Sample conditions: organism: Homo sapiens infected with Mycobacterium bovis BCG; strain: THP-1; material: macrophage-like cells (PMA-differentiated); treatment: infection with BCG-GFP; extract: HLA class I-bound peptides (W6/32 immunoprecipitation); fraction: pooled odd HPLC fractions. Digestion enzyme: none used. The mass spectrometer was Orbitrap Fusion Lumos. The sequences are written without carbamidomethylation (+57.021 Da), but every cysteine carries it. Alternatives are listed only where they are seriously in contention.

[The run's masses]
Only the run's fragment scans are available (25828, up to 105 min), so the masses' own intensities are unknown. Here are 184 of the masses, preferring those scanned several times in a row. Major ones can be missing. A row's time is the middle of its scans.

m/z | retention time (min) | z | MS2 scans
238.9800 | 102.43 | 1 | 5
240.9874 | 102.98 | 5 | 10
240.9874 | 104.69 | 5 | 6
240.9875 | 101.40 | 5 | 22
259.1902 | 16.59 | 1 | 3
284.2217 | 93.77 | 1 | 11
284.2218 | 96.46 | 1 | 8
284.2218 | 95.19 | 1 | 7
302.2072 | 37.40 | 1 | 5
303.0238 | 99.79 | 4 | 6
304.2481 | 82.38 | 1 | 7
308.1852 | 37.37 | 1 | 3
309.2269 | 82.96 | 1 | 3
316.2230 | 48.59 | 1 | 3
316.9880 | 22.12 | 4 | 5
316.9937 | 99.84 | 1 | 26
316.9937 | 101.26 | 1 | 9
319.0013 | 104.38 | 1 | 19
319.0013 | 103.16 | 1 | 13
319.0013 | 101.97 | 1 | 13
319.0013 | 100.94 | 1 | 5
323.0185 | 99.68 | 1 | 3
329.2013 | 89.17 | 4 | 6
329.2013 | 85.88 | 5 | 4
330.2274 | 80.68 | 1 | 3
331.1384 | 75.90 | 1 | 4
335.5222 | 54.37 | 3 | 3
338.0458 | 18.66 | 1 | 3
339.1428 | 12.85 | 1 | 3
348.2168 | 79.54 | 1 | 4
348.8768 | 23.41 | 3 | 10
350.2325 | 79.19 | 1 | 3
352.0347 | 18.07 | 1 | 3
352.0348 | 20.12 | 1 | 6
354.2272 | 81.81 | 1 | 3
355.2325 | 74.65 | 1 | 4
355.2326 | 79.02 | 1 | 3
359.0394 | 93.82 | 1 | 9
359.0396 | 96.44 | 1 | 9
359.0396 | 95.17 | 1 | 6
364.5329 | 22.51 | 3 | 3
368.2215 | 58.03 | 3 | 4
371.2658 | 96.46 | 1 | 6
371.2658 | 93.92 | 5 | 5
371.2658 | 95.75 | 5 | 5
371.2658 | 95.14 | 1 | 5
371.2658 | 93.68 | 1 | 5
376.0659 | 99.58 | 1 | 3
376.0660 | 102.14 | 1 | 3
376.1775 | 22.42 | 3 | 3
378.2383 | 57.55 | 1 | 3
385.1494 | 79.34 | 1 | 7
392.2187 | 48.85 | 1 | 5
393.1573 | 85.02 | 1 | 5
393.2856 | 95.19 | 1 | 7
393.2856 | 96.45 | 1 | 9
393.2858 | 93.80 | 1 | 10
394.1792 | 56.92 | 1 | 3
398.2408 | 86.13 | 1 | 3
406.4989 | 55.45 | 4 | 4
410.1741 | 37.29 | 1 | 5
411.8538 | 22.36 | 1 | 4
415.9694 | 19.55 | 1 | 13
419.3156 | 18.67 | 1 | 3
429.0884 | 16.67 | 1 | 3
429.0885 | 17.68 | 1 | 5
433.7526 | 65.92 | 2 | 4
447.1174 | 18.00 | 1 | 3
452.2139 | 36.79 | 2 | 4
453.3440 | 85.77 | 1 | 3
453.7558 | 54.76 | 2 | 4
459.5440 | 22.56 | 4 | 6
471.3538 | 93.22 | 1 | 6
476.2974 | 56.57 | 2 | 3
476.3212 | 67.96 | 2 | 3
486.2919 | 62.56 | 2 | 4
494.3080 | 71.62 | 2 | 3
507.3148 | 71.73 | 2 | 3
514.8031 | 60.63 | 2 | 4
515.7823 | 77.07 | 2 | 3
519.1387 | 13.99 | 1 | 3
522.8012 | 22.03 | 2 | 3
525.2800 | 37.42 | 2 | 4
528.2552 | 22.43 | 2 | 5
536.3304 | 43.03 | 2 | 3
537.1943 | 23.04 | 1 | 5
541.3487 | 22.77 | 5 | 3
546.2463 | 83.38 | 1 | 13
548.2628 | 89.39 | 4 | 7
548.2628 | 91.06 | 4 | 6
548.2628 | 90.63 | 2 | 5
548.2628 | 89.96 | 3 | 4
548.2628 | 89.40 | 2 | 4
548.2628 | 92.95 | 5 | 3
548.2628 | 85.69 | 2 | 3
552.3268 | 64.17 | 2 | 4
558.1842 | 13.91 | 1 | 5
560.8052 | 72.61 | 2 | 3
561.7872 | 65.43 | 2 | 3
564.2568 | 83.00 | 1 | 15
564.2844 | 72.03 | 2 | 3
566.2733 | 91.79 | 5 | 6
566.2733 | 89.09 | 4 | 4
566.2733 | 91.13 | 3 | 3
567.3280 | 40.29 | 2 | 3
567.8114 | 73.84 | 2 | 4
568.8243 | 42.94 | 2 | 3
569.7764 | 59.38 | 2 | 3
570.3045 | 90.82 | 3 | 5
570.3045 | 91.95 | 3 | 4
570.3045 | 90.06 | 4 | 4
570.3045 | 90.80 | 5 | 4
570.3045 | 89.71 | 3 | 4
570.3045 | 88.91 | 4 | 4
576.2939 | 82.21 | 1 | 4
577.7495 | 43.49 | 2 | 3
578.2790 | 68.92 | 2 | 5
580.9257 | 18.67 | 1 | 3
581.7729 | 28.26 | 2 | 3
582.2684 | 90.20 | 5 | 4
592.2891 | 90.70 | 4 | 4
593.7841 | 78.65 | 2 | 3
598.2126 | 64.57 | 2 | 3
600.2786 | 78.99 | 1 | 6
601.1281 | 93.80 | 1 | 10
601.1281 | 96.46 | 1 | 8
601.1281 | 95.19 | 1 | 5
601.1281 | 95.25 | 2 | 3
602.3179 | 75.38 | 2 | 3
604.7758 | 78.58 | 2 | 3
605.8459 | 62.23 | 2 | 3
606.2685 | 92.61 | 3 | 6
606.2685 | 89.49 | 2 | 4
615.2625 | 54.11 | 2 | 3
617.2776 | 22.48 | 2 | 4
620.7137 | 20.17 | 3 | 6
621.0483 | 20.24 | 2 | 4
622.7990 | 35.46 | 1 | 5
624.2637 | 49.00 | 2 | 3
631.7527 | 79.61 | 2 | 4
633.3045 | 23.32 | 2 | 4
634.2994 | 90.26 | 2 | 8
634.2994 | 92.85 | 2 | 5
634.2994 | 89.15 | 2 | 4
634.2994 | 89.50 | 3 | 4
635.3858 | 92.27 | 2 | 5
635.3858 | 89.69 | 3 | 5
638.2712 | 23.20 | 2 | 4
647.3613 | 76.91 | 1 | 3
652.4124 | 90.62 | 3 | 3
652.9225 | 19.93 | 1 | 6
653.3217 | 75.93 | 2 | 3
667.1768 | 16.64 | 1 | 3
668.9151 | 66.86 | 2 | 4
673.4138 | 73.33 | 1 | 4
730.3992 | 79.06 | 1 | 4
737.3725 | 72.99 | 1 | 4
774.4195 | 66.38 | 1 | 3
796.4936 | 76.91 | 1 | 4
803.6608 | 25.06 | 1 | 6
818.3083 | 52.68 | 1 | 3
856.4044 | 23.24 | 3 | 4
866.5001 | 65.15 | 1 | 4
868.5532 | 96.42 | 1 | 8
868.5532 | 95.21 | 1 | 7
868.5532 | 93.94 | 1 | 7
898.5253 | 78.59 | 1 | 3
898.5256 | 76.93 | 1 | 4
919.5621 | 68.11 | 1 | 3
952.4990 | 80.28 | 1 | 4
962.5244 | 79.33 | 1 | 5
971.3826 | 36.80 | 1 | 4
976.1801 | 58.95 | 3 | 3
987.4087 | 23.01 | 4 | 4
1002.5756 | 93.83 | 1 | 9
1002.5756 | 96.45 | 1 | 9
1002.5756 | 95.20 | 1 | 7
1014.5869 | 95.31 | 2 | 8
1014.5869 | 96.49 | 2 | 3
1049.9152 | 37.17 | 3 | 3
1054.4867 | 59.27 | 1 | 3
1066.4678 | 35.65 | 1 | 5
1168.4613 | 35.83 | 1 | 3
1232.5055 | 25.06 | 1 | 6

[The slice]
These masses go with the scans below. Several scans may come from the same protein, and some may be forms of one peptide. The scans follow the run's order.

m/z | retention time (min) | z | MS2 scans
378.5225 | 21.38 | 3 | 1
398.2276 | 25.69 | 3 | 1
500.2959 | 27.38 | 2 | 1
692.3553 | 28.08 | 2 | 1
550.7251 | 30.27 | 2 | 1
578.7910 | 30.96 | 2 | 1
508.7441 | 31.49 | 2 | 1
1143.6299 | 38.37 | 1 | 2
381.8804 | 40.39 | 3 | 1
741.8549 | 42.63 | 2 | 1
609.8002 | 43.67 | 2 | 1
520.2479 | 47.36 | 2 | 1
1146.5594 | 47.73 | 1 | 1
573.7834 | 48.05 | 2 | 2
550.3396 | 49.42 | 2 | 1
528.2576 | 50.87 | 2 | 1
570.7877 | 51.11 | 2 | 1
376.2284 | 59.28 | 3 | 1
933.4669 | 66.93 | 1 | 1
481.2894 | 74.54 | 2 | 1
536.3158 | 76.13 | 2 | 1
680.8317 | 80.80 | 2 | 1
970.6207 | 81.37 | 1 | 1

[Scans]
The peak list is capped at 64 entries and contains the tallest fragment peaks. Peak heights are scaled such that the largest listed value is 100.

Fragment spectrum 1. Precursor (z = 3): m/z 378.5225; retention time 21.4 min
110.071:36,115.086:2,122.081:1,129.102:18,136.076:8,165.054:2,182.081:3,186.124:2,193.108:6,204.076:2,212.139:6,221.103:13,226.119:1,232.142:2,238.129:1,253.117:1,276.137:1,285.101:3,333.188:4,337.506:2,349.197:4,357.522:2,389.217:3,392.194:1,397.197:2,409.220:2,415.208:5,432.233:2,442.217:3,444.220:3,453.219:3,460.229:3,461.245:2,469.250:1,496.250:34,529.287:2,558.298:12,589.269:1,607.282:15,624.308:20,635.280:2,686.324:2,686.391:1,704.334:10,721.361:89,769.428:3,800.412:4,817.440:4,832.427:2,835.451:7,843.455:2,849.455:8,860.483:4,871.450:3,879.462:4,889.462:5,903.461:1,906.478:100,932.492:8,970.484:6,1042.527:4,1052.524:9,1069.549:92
Labelled peaks:
mz,ion
721.361,y6
110.071,Imm-H
496.250,y4
624.308,y5
607.282,y5-NH3
221.103,b2-CH4SO
704.334,y6-NH3
136.076,Imm-Y
849.455,y7
932.492,y8-CH4SO
817.440,b7-CH4SO
349.197,b3-CH4SO
285.101,b2
182.081,y1
409.220,y3
832.427,y7-NH3
253.117,y2
469.250,PQSR internal
392.194,y3-NH3
Proposed sequence: HM(ox)KPQSRAY
Est. probability: 99%
Source protein: POC1 centriolar protein homolog A (POC1A, Q8NBT0, Homo sapiens)

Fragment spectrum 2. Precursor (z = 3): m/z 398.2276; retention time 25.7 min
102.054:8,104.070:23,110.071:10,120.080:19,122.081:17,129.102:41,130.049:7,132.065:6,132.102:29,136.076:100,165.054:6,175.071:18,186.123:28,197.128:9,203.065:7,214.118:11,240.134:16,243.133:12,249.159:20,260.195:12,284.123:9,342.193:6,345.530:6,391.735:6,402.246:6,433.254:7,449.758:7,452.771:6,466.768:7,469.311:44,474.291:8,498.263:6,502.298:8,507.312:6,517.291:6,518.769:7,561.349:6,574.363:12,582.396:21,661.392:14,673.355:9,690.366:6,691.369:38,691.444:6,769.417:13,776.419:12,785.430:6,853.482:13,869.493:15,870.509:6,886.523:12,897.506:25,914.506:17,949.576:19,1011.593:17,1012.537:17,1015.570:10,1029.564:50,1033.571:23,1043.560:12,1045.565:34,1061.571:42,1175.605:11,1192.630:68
Labelled peaks:
mz,ion
136.076,Imm-Y
1061.571,b8
132.102,y1
1033.571,a8
249.159,a2
1011.593,y8-H2O
243.133,y2-H2O
1043.560,b8-H2O
102.054,Imm-E
466.768,b7^2
449.758,y7-H2O^2
433.254,b3
561.349,b4
402.246,b6^2
Proposed sequence: YLRKKNEEL
Est. probability: 99%
Source protein: Pyridoxine-5'-phosphate oxidase (PNPO, Q9NVS9, Homo sapiens)

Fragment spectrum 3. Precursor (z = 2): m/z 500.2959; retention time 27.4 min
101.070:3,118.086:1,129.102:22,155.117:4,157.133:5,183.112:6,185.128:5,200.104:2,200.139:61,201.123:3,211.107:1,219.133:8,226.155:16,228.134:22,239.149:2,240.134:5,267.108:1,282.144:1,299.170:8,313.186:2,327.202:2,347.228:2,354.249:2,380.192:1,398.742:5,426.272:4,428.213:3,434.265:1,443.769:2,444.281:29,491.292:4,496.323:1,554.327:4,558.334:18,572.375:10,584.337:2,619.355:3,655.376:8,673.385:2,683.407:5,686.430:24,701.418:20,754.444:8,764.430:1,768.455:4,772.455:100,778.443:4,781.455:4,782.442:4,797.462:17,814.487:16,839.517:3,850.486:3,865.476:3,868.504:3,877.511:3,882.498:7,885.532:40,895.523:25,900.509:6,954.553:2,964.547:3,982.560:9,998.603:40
Labelled peaks:
mz,ion
772.455,y7
200.139,a2
885.532,y8
444.281,y4
228.134,b2
701.418,y6
226.155,KP internal
572.375,y5
299.170,b3
754.444,y7-H2O
219.133,y2
882.498,b8
683.407,y6-H2O
185.128,LA internal
157.133,LA-CO internal
491.292,prec-H2O^2
426.272,y4-H2O
781.455,b7
428.213,b4
868.504,y8-NH3
201.123,y2-H2O
865.476,b8-NH3
354.249,KPK internal
327.202,PKT internal
347.228,y3
282.144,b3-NH3
118.086,y1
211.107,b2-NH3
434.265,y8-H2O^2
764.430,b7-NH3
Proposed sequence: NLAEKPKTV
Est. probability: 99%
Source protein: Proteasome adapter and scaffold protein ECM29 (ECPAS, Q5VYK3, Homo sapiens)

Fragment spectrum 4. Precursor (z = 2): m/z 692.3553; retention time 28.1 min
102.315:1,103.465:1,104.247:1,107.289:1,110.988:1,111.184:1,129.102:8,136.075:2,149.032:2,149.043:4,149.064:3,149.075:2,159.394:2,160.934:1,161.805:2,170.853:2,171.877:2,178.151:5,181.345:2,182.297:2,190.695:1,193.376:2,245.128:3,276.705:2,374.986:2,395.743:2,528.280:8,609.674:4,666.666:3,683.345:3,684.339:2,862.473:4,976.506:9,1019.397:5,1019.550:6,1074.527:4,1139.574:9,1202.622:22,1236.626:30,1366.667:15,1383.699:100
Labelled peaks:
mz,ion
1383.699,prec
1236.626,y9
1202.622,b9
976.506,y7
1139.574,y8
1074.527,b8
862.473,y6
683.345,prec-H2O^2
245.128,b2
136.075,Imm-Y
Proposed sequence: FPYNHRMKKY
Est. probability: 99%
Source protein: Aconitate hydratase, mitochondrial (ACO2, Q99798, Homo sapiens)

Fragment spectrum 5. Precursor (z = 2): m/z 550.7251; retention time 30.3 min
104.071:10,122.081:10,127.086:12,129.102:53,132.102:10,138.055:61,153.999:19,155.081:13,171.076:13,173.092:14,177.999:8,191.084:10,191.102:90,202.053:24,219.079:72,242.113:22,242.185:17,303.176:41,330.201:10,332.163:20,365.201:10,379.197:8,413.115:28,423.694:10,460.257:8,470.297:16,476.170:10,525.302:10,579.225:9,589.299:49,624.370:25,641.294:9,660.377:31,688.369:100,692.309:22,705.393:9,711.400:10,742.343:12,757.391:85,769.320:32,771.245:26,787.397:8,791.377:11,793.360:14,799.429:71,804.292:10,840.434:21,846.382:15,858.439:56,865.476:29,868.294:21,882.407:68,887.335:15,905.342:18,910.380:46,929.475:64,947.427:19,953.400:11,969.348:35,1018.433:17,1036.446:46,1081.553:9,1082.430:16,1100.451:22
Labelled peaks: none
Proposed sequence: unidentified

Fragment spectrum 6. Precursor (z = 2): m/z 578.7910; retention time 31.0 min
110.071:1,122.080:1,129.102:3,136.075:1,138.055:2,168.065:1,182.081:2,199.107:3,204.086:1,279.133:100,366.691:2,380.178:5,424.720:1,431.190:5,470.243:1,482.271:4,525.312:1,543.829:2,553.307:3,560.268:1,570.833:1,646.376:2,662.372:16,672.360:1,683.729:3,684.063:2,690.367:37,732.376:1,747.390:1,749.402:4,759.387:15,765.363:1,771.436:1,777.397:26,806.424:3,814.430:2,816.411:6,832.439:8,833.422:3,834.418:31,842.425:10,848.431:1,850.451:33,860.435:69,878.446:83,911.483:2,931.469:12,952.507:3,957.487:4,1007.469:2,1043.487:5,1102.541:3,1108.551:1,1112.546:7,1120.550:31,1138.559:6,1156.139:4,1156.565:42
Labelled peaks:
mz,ion
279.133,y2
878.446,b8
860.435,b8-H2O
1156.565,prec
690.367,b6
850.451,a8
777.397,b7
662.372,a6
759.387,b7-H2O
1043.487,y9
380.178,y3
957.487,b9-H2O
749.402,a7
482.271,b4
553.307,b5
199.107,TP internal
182.081,y1
110.071,Imm-H
136.075,Imm-Y
672.360,b6-H2O
525.312,a5
Proposed sequence: LPRDAHSTPY
Est. probability: 99%
Source protein: Gamma-tubulin complex component 3 (TUBGCP3, Q96CW5, Homo sapiens)

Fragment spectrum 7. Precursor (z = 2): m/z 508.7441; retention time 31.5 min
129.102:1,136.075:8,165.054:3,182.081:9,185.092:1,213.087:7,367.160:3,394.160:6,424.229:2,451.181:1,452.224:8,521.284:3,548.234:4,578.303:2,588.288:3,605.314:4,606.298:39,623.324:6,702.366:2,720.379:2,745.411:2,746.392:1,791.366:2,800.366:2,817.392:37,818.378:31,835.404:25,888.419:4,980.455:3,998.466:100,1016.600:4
Labelled peaks:
mz,ion
606.298,b6-NH3
817.392,b8-H2O
818.378,b8-NH3
835.404,b8
182.081,y1
452.224,b4-NH3
136.075,Imm-Y
213.087,PD internal
394.160,y3
623.324,b6
605.314,b6-H2O
888.419,y8
548.234,y5
367.160,PGPD internal
791.366,y7
702.366,b7-H2O
720.379,b7
451.181,y4
185.092,SP internal
Proposed sequence: QPRSPGPDY
Est. probability: 99%
Source protein: Zinc finger protein Gfi-1 (GFI1, Q99684, Homo sapiens)

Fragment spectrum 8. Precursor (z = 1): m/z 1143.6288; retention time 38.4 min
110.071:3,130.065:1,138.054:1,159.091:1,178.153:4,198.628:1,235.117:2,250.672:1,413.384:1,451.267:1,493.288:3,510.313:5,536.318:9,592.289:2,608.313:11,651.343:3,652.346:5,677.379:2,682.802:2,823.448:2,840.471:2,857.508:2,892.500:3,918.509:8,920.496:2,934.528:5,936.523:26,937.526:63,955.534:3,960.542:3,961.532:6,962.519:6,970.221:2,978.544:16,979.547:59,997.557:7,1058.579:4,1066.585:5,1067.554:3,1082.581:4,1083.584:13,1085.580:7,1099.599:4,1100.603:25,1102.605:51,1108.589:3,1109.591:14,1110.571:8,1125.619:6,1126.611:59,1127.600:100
Labelled peaks:
mz,ion
978.544,b8
608.313,b5
536.318,y4
918.509,y7-NH3
1125.619,prec-H2O
493.288,b4
960.542,b8-H2O
651.343,y5
Proposed sequence: (pyro)-QPKRDLTRF
Est. probability: 90%
Source protein: Large ribosomal subunit protein eL8 (RPL7A, P62424, Homo sapiens)

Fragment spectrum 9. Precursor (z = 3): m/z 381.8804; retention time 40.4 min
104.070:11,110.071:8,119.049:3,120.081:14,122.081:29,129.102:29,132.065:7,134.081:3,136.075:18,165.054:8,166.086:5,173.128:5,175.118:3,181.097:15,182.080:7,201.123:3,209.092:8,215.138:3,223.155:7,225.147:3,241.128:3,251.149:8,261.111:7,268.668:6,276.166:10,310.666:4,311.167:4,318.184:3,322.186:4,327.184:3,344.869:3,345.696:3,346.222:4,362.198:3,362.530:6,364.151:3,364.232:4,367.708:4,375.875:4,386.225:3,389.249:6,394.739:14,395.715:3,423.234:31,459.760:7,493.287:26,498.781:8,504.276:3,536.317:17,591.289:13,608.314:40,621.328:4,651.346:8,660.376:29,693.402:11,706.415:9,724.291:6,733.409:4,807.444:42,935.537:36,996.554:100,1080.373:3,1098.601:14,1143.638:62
Same neutral mass as scan 8, at another charge, but 2 min later. Recurring here: scan 8's b4, b5, y4 and y5.
Labelled peaks:
mz,ion
807.444,y6
608.314,b5
935.537,y7
423.234,y3
493.287,b4
536.317,y4
181.097,a2
120.081,Imm-F
591.289,b5-NH3
209.092,b2
651.346,y5
459.760,y7-NH3^2
166.086,y1
375.875,prec-H2O^3
322.186,y2
344.869,y8^3
395.715,y6-NH3^2
Proposed sequence: (pyro)-QPKRDLTRF
Est. probability: 99%
Source protein: Large ribosomal subunit protein eL8 (RPL7A, P62424, Homo sapiens)

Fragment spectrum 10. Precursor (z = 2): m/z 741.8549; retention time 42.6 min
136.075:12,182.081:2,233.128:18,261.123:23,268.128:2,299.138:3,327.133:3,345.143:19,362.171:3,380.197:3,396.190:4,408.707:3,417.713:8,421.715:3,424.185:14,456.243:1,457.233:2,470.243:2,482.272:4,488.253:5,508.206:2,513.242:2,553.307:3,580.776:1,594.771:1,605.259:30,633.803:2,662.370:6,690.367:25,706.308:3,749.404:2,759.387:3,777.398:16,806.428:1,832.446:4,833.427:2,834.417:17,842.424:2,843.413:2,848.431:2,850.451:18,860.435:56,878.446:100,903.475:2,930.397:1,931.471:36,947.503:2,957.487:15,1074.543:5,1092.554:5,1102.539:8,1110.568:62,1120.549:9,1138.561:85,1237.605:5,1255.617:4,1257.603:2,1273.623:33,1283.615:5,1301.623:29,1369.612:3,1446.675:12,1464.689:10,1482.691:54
Compared with scan 6, the neutral mass is about 326.13 Da heavier. The peaks in common include scan 6's b4, b5, b6, b7, b8 and y1. Moved by the same mass: that scan's y2 to 605.259 (y4 here), y3 to 706.308 (y5 here), y9 to 1369.612 (y11 here).
Labelled peaks:
mz,ion
878.446,b8
1138.561,b10
1110.568,a10
860.435,b8-H2O
1482.691,prec
1273.623,a11
605.259,y4
1301.623,b11
690.367,b6
261.123,PY internal
345.143,y2
850.451,a8
233.128,PY-CO internal
777.398,b7
957.487,b9-H2O
424.185,PYY internal
136.075,Imm-Y
1120.549,b10-H2O
662.370,a6
1283.615,b11-H2O
488.253,b9^2
482.272,b4
380.197,b7-H2O^2
327.133,y2-H2O
1369.612,y11
759.387,b7-H2O
706.308,y5
553.307,b5
362.171,TPY internal
749.404,a7
182.081,y1
508.206,y3
930.397,y7
Proposed sequence: LPRDAHSTPYYY
Est. probability: 99%
Source protein: Gamma-tubulin complex component 3 (TUBGCP3, Q96CW5, Homo sapiens)

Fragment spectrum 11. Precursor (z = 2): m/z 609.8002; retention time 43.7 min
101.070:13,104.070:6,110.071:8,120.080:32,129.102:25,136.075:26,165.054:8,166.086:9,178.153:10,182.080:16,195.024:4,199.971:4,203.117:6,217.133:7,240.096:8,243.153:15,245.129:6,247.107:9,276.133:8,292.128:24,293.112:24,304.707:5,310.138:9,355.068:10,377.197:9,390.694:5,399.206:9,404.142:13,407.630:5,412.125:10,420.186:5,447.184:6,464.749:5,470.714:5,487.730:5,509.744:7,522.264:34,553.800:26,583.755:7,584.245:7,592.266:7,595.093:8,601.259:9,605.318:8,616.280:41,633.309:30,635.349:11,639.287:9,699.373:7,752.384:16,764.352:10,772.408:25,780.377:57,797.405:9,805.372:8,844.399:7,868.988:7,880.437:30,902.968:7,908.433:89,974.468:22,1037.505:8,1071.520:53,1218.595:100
Labelled peaks:
mz,ion
1218.595,prec
1071.520,y9
522.264,y4
120.080,Imm-F
136.075,Imm-Y
772.408,y6
974.468,y8
182.080,y1
635.349,y5
110.071,Imm-H
1037.505,b9
584.245,b5
217.133,a2
245.129,b2
447.184,b4
Proposed sequence: FPSDHIPSRY
Est. probability: 99%
Source protein: Proteasome adapter and scaffold protein ECM29 (ECPAS, Q5VYK3, Homo sapiens)
Apparently also in the isolation window: QNRAYFQQY (2+, m/z 609.29): y2 310.138, b3 399.206, b5 633.309, b6 780.377, b7 908.433

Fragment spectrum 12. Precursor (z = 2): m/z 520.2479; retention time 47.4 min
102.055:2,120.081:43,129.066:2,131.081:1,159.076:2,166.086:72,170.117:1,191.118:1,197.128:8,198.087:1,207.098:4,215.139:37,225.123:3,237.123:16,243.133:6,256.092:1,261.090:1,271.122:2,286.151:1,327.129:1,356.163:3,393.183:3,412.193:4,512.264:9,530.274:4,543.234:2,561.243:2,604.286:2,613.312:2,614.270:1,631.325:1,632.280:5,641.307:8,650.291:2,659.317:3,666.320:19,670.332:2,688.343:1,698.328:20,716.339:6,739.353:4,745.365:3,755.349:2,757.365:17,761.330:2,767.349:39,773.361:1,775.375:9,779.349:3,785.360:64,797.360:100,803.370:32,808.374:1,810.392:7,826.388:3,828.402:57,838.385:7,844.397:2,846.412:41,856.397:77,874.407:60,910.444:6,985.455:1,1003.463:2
Labelled peaks:
mz,ion
797.360,y7
856.397,b8-H2O
166.086,y1
785.360,b7-H2O
874.407,b8
120.081,Imm-F
846.412,a8
215.139,a2
803.370,b7
698.328,b6-H2O
666.320,y6
237.123,y2
775.375,a7
512.264,b4-H2O
641.307,b5-H2O
910.444,y8
716.339,b6
243.133,b2
530.274,b4
659.317,b5
356.163,b3-H2O
779.349,y7-H2O
393.183,b7-H2O^2
225.123,b2-H2O
102.055,a1
159.076,SA internal
131.081,SA-CO internal
631.325,a5
688.343,a6
286.151,RE internal
Proposed sequence: EIMREGSAF
Est. probability: 99%
Source protein: Double-strand-break repair protein rad21 homolog (RAD21, O60216, Homo sapiens)

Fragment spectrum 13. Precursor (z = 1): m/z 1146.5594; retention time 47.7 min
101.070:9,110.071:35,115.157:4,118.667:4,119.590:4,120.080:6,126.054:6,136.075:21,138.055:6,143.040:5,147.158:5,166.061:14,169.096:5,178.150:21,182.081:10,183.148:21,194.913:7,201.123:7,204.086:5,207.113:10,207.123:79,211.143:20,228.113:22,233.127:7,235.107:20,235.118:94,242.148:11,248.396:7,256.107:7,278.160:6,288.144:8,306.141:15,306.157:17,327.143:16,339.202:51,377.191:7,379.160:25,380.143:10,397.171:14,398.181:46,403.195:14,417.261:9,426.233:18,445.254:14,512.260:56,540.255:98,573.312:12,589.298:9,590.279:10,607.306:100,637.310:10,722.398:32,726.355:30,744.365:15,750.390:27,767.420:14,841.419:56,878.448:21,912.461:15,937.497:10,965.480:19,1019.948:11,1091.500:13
Labelled peaks:
mz,ion
607.306,y5
540.255,b5
235.118,PH internal
207.123,PH-CO internal
512.260,a5
841.419,y7
339.202,PLQ internal
110.071,Imm-H
722.398,a7
726.355,y6-H2O
750.390,b7
379.160,y3-H2O
183.148,PL-CO internal
878.448,b8
136.075,Imm-Y
235.107,b2
211.143,PL internal
965.480,b9
426.233,PLQS internal
306.157,APH internal
744.365,y6
306.141,b3
912.461,y8
403.195,b4
397.171,y3
445.254,PHPL internal
573.312,PHPLQ internal
242.148,LQ internal
207.113,a2
182.081,y1
590.279,y5-NH3
637.310,b6
589.298,y5-H2O
101.070,Imm-Q
377.191,AAPH internal
169.096,AP internal
Proposed sequence: YAAPHPLQSY
Est. probability: 99%
Source protein: Proline-rich protein 12 (PRR12, Q9ULL5, Homo sapiens)

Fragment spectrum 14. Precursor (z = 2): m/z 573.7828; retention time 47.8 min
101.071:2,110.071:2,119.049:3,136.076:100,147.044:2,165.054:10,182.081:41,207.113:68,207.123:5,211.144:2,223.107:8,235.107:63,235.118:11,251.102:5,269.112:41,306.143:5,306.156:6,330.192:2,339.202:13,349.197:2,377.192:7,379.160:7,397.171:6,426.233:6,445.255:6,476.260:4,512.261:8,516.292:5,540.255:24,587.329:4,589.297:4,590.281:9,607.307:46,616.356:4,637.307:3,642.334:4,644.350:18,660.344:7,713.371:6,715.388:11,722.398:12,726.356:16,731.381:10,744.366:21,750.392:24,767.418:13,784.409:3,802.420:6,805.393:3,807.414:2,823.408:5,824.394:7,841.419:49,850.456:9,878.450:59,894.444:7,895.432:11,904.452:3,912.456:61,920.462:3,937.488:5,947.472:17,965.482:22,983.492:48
Same neutral mass as scan 13, in a different charge state and at about the same time. The peaks in common include scan 13's b8, b9, y1, y3, y5, y6, y7 and y8.
Labelled peaks:
mz,ion
136.076,Imm-Y
207.113,a2
235.107,b2
912.456,y8
878.450,b8
841.419,y7
983.492,y9
607.307,y5
182.081,y1
269.112,y2
540.255,b5
750.392,b7
965.482,b9
744.366,y6
947.472,b9-H2O
726.356,y6-H2O
339.202,PLQ internal
722.398,a7
235.118,PH internal
895.432,y8-NH3
850.456,a8
590.281,y5-NH3
512.261,a5
824.394,y7-NH3
377.192,AAPH internal
660.344,PHPLQS internal
894.444,y8-H2O
379.160,y3-H2O
445.255,PHPL internal
306.156,APH internal
397.171,y3
426.233,PLQS internal
207.123,PH-CO internal
306.143,b3
823.408,y7-H2O
937.488,a9
251.102,y2-H2O
476.260,HPLQ internal
589.297,y5-H2O
637.307,b6
211.144,PL internal
110.071,Imm-H
101.071,Imm-Q
Proposed sequence: YAAPHPLQSY
Est. probability: 99%
Source protein: Proline-rich protein 12 (PRR12, Q9ULL5, Homo sapiens)

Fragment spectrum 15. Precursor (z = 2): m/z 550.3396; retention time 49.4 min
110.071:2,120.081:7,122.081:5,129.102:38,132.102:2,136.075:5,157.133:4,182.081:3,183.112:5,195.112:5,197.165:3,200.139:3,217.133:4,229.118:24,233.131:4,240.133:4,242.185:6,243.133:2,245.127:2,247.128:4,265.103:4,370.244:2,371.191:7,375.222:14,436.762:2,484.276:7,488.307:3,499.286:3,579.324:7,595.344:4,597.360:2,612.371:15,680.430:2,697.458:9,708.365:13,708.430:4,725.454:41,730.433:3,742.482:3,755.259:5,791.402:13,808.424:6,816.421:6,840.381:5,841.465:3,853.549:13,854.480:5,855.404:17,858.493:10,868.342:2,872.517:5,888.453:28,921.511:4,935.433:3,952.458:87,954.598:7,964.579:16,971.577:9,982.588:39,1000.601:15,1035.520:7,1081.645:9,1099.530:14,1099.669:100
Labelled peaks:
mz,ion
1099.669,prec
725.454,b6
982.588,b8
229.118,y2-H2O
964.579,b8-H2O
612.371,b5
375.222,y3
853.549,b7
858.493,y7
697.458,a6
971.577,y8
371.191,LQE internal
484.276,LQEL internal
954.598,a8
242.185,b2
247.128,y2
708.430,b6-NH3
595.344,b5-NH3
841.465,y7-NH3
499.286,b4
730.433,y6
488.307,y4
370.244,b3
Proposed sequence: KLQELIKEV
Est. probability: 99%
Source protein: F-BAR domain only protein 2 (FCHO2, Q0JRZ9, Homo sapiens)
Apparently also in the isolation window: FPM(ox)EIRQY (2+, m/z 550.27): y1 182.081, b2 245.127, y4 579.324, y5 708.365, y6 855.404, y7 952.458

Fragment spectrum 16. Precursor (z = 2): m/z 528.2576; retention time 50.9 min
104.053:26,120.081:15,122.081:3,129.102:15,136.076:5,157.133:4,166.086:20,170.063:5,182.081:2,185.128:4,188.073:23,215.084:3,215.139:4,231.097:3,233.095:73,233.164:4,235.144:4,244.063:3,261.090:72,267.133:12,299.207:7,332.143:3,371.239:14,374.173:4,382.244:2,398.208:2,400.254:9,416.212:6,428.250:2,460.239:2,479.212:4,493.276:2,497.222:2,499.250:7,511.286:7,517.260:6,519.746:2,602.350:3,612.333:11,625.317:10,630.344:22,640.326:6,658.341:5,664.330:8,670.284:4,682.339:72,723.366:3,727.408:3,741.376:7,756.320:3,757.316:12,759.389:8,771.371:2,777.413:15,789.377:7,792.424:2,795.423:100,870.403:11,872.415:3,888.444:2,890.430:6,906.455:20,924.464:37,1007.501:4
Labelled peaks:
mz,ion
795.423,y7
233.095,a2
261.090,b2
682.339,y6
924.464,y8
104.053,Imm-M
166.086,y1
906.455,y8-H2O
777.413,y7-H2O
120.081,Imm-F
267.133,y2
625.317,y5
400.254,IGKT internal
664.330,y6-H2O
789.377,b7
299.207,IGK internal
416.212,GKTE internal
890.430,b8
479.212,y4-H2O
374.173,b3
231.097,TE internal
332.143,TET internal
872.415,b8-H2O
497.222,y4
460.239,KTET internal
519.746,prec-NH3^2
428.250,EIGK internal
771.371,b7-H2O
Proposed sequence: MEIGKTETF
Est. probability: 99%
Source protein: Breast cancer type 2 susceptibility protein (BRCA2, P51587, Homo sapiens)

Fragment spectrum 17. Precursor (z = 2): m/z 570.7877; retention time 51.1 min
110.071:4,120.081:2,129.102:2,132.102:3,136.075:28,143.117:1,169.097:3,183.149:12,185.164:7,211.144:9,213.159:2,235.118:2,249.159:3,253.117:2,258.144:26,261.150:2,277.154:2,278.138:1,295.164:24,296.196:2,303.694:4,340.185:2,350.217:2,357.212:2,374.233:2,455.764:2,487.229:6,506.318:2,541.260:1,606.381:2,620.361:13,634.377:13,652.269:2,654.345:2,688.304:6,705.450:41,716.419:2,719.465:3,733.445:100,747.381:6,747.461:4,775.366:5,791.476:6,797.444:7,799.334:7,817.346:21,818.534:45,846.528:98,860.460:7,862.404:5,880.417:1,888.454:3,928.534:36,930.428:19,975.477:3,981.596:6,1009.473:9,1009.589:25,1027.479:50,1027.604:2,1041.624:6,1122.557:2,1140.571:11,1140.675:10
Labelled peaks:
mz,ion
1027.479,y9
817.346,y7
930.428,y8
183.149,a2
1140.571,prec
1009.473,y9-H2O
211.144,b2
799.334,y7-H2O
860.460,a8
487.229,y4
688.304,y6
110.071,Imm-H
888.454,b8
253.117,y2
340.185,PIE internal
120.081,Imm-F
654.345,b6
541.260,PIESN internal
Proposed sequence: LPIESNPHSF
Est. probability: 99%
Source protein: Activating signal cointegrator 1 complex subunit 3 (ASCC3, Q8N3C0, Homo sapiens)
Apparently also in the isolation window: VLHRNLIYL (2+, m/z 570.85): y1 132.102, b2 213.159, y2 295.164, b3 350.217, b4 506.318, b5 620.361, b6 733.445, y6 791.476, b7 846.528, y7 928.534, b8 1009.589, y8 1041.624

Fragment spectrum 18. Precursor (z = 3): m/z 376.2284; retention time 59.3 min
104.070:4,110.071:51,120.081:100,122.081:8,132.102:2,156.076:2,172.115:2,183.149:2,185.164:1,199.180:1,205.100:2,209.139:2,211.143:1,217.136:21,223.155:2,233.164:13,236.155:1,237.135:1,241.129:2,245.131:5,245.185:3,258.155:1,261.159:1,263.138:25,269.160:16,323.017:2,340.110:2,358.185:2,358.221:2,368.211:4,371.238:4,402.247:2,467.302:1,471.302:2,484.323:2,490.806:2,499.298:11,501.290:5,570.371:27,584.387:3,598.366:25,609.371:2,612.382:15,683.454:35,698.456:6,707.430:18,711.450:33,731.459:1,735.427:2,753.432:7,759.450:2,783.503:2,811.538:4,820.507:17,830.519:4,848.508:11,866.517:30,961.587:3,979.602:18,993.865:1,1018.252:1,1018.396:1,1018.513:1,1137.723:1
Labelled peaks:
mz,ion
120.081,Imm-F
110.071,Imm-H
683.454,a6
711.450,b6
612.382,b5
499.298,b4
848.508,b7
371.238,b3
584.387,a5
961.587,b8
471.302,a4
258.155,y4^2
Proposed sequence: LTRQLVHIF
Est. probability: 95%
Source protein: Importin-13 (IPO13, O94829, Homo sapiens)
Apparently also in the isolation window: FLTRLQVHL (3+, m/z 376.23): y1 132.102, b2 261.159, y2 269.160, y5 609.371, b6 759.450, y7 866.517, y8 979.602

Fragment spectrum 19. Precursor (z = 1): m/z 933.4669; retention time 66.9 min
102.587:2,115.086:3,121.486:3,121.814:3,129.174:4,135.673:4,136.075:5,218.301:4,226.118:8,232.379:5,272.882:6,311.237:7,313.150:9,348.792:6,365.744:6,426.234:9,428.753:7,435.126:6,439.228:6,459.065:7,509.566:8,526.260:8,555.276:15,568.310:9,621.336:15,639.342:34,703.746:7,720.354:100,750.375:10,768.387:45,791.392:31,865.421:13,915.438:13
Labelled peaks:
mz,ion
720.354,y6
768.387,b8
639.342,b7
791.392,y7
555.276,PQSLE internal
621.336,b7-H2O
750.375,b8-H2O
426.234,PQSL internal
313.150,PQS internal
226.118,PQ internal
526.260,b6
439.228,b5
115.086,a2
Proposed sequence: AAAPQSLEF
Est. probability: 99%
Source protein: FLYWCH-type zinc finger-containing protein 1 (FLYWCH1, Q4VC44, Homo sapiens)

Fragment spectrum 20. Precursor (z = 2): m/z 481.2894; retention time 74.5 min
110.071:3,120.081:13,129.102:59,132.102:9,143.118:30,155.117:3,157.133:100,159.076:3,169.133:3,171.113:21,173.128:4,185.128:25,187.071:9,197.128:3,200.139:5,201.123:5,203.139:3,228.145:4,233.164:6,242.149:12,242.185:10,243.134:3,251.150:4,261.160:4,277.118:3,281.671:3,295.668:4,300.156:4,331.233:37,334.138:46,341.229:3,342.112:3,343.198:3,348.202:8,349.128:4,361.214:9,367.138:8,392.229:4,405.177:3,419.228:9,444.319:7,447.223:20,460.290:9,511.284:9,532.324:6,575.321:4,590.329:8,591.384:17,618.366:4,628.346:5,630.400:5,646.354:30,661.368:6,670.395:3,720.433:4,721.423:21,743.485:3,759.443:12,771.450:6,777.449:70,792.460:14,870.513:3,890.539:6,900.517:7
Labelled peaks:
mz,ion
157.133,a2
777.449,y7
334.138,GEF internal
331.233,y3
143.118,LG-CO internal
185.128,b2
171.113,LG internal
447.223,LGEF internal
591.384,y5
120.081,Imm-F
242.149,b3
759.443,b7
242.185,IK internal
187.071,GE internal
132.102,y1
460.290,FIKA internal
444.319,y4
890.539,y8
233.164,FI-CO internal
200.139,KA internal
720.433,y6
300.156,LGE internal
261.160,FI internal
277.118,EF internal
159.076,GE-CO internal
203.139,y2
Proposed sequence: ALGEFIKAL
Est. probability: 99%
Source protein: Ras GTPase-activating protein nGAP (RASAL2, Q9UJF2, Homo sapiens) (or a close relative)

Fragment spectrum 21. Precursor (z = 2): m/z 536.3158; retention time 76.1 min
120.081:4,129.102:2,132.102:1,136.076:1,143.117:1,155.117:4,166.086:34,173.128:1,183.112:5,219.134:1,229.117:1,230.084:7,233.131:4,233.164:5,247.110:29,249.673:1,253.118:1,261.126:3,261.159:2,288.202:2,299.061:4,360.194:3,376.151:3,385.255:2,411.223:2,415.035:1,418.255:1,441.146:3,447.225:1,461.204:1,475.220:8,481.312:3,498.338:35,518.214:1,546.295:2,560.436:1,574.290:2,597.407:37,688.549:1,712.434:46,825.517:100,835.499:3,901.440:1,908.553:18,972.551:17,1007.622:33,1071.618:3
Labelled peaks:
mz,ion
825.517,y7
712.434,y6
597.407,y5
498.338,y4
247.110,b2
908.553,y8-CH4SO
972.551,y8
475.220,b4
183.112,b2-CH4SO
233.131,M(ox)L-CO internal
360.194,b3
376.151,M(ox)LD internal
1071.618,prec
261.126,M(ox)L internal
481.312,y4-NH3
288.202,y2
546.295,a5
411.223,b4-CH4SO
574.290,b5
132.102,y1
447.225,a4
229.117,LD internal
249.673,y4^2
Proposed sequence: VM(ox)LDVPIRL
Est. probability: 99%
Source protein: Ras GTPase-activating protein nGAP (RASAL2, Q9UJF2, Homo sapiens)

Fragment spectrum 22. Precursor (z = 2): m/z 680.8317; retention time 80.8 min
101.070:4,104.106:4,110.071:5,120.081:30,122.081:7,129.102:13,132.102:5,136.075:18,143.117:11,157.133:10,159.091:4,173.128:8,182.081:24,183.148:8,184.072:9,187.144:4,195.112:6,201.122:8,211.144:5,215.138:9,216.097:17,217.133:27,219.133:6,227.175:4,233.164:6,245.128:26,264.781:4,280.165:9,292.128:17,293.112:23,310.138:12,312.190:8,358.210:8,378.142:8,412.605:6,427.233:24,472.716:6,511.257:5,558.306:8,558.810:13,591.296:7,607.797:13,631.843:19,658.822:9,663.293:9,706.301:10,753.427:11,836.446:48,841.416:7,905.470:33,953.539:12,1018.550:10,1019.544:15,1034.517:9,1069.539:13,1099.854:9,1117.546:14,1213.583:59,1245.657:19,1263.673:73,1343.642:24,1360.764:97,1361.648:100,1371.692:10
Labelled peaks: none
Proposed sequence: no confident match

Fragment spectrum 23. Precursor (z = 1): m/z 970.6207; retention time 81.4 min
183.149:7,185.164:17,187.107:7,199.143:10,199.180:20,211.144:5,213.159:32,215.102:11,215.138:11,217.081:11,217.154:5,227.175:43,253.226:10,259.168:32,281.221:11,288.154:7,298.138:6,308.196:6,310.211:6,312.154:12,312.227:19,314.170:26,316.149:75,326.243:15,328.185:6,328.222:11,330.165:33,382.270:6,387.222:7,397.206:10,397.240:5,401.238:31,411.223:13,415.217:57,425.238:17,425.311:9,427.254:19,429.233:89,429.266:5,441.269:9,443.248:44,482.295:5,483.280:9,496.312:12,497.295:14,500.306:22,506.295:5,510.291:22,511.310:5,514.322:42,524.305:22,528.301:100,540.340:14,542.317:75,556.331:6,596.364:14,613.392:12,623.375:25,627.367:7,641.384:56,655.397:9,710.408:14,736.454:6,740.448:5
Labelled peaks:
mz,ion
429.233,LTDV internal
542.317,b5
316.149,TDV internal
415.217,TDVV internal
641.384,b6
443.248,b4
227.175,b2
514.322,a5
330.165,LTD internal
314.170,DVV internal
623.375,b6-H2O
524.305,b5-H2O
199.180,a2
427.254,DVVI internal
312.227,y3-H2O
425.238,b4-H2O
613.392,a6
312.154,LTD-H2O internal
328.222,b3
199.143,y2-H2O
298.138,TDV-H2O internal
736.454,b7-H2O
217.154,y2
Proposed sequence: ILTDVVIVV
Est. probability: 98%
Source protein: B-cell lymphoma 6 protein (BCL6, P41182, Homo sapiens)

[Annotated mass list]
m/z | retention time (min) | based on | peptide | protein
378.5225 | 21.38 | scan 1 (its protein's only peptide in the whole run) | HM(ox)KPQSRAY | POC1A (rests on one peptide)
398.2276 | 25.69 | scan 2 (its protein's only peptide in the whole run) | YLRKKNEEL | PNPO (rests on one peptide)
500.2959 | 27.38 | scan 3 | NLAEKPKTV | ECPAS
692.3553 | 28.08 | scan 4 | FPYNHRMKKY | ACO2
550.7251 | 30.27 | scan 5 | unlabelled | -
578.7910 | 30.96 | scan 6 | LPRDAHSTPY | TUBGCP3
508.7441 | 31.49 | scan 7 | QPRSPGPDY | GFI1
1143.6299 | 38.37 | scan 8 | (pyro)-QPKRDLTRF | RPL7A
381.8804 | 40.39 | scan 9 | (pyro)-QPKRDLTRF | RPL7A
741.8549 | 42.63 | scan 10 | LPRDAHSTPYYY | TUBGCP3
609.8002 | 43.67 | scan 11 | FPSDHIPSRY | ECPAS
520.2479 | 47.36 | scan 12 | EIMREGSAF | RAD21
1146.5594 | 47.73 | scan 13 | YAAPHPLQSY | PRR12
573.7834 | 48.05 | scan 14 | YAAPHPLQSY | PRR12
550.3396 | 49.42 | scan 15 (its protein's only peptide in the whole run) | KLQELIKEV | FCHO2 (rests on one peptide)
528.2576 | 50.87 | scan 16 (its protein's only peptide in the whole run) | MEIGKTETF | BRCA2 (rests on one peptide)
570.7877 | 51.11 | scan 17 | LPIESNPHSF | ASCC3
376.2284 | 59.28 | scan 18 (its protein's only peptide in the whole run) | LTRQLVHIF | IPO13 (rests on one peptide)
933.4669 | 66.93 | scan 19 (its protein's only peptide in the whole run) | AAAPQSLEF | FLYWCH1 (rests on one peptide)
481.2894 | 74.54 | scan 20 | ALGEFIKAL | RASAL2 (or a close relative)
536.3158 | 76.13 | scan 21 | VM(ox)LDVPIRL | RASAL2
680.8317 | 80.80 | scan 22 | unlabelled | -
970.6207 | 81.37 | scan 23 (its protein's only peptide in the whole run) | ILTDVVIVV | BCL6 (rests on one peptide)

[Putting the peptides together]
- Scans 3 and 11: 2 peptides of Proteasome adapter and scaffold protein ECM29 (ECPAS, Q5VYK3, Homo sapiens). These scans cover residues 162-170 and 508-517 of its 1845 residues.
- Scans 6 and 10: 2 peptides of Gamma-tubulin complex component 3 (TUBGCP3, Q96CW5, Homo sapiens). These scans cover residues 122-133 of its 907 residues.
- Scans 20 and 21: 2 peptides of Ras GTPase-activating protein nGAP (RASAL2, Q9UJF2, Homo sapiens). These scans cover residues 393-401 and 725-733 of its 1139 residues. 1 of the peptides could also come from a close relative.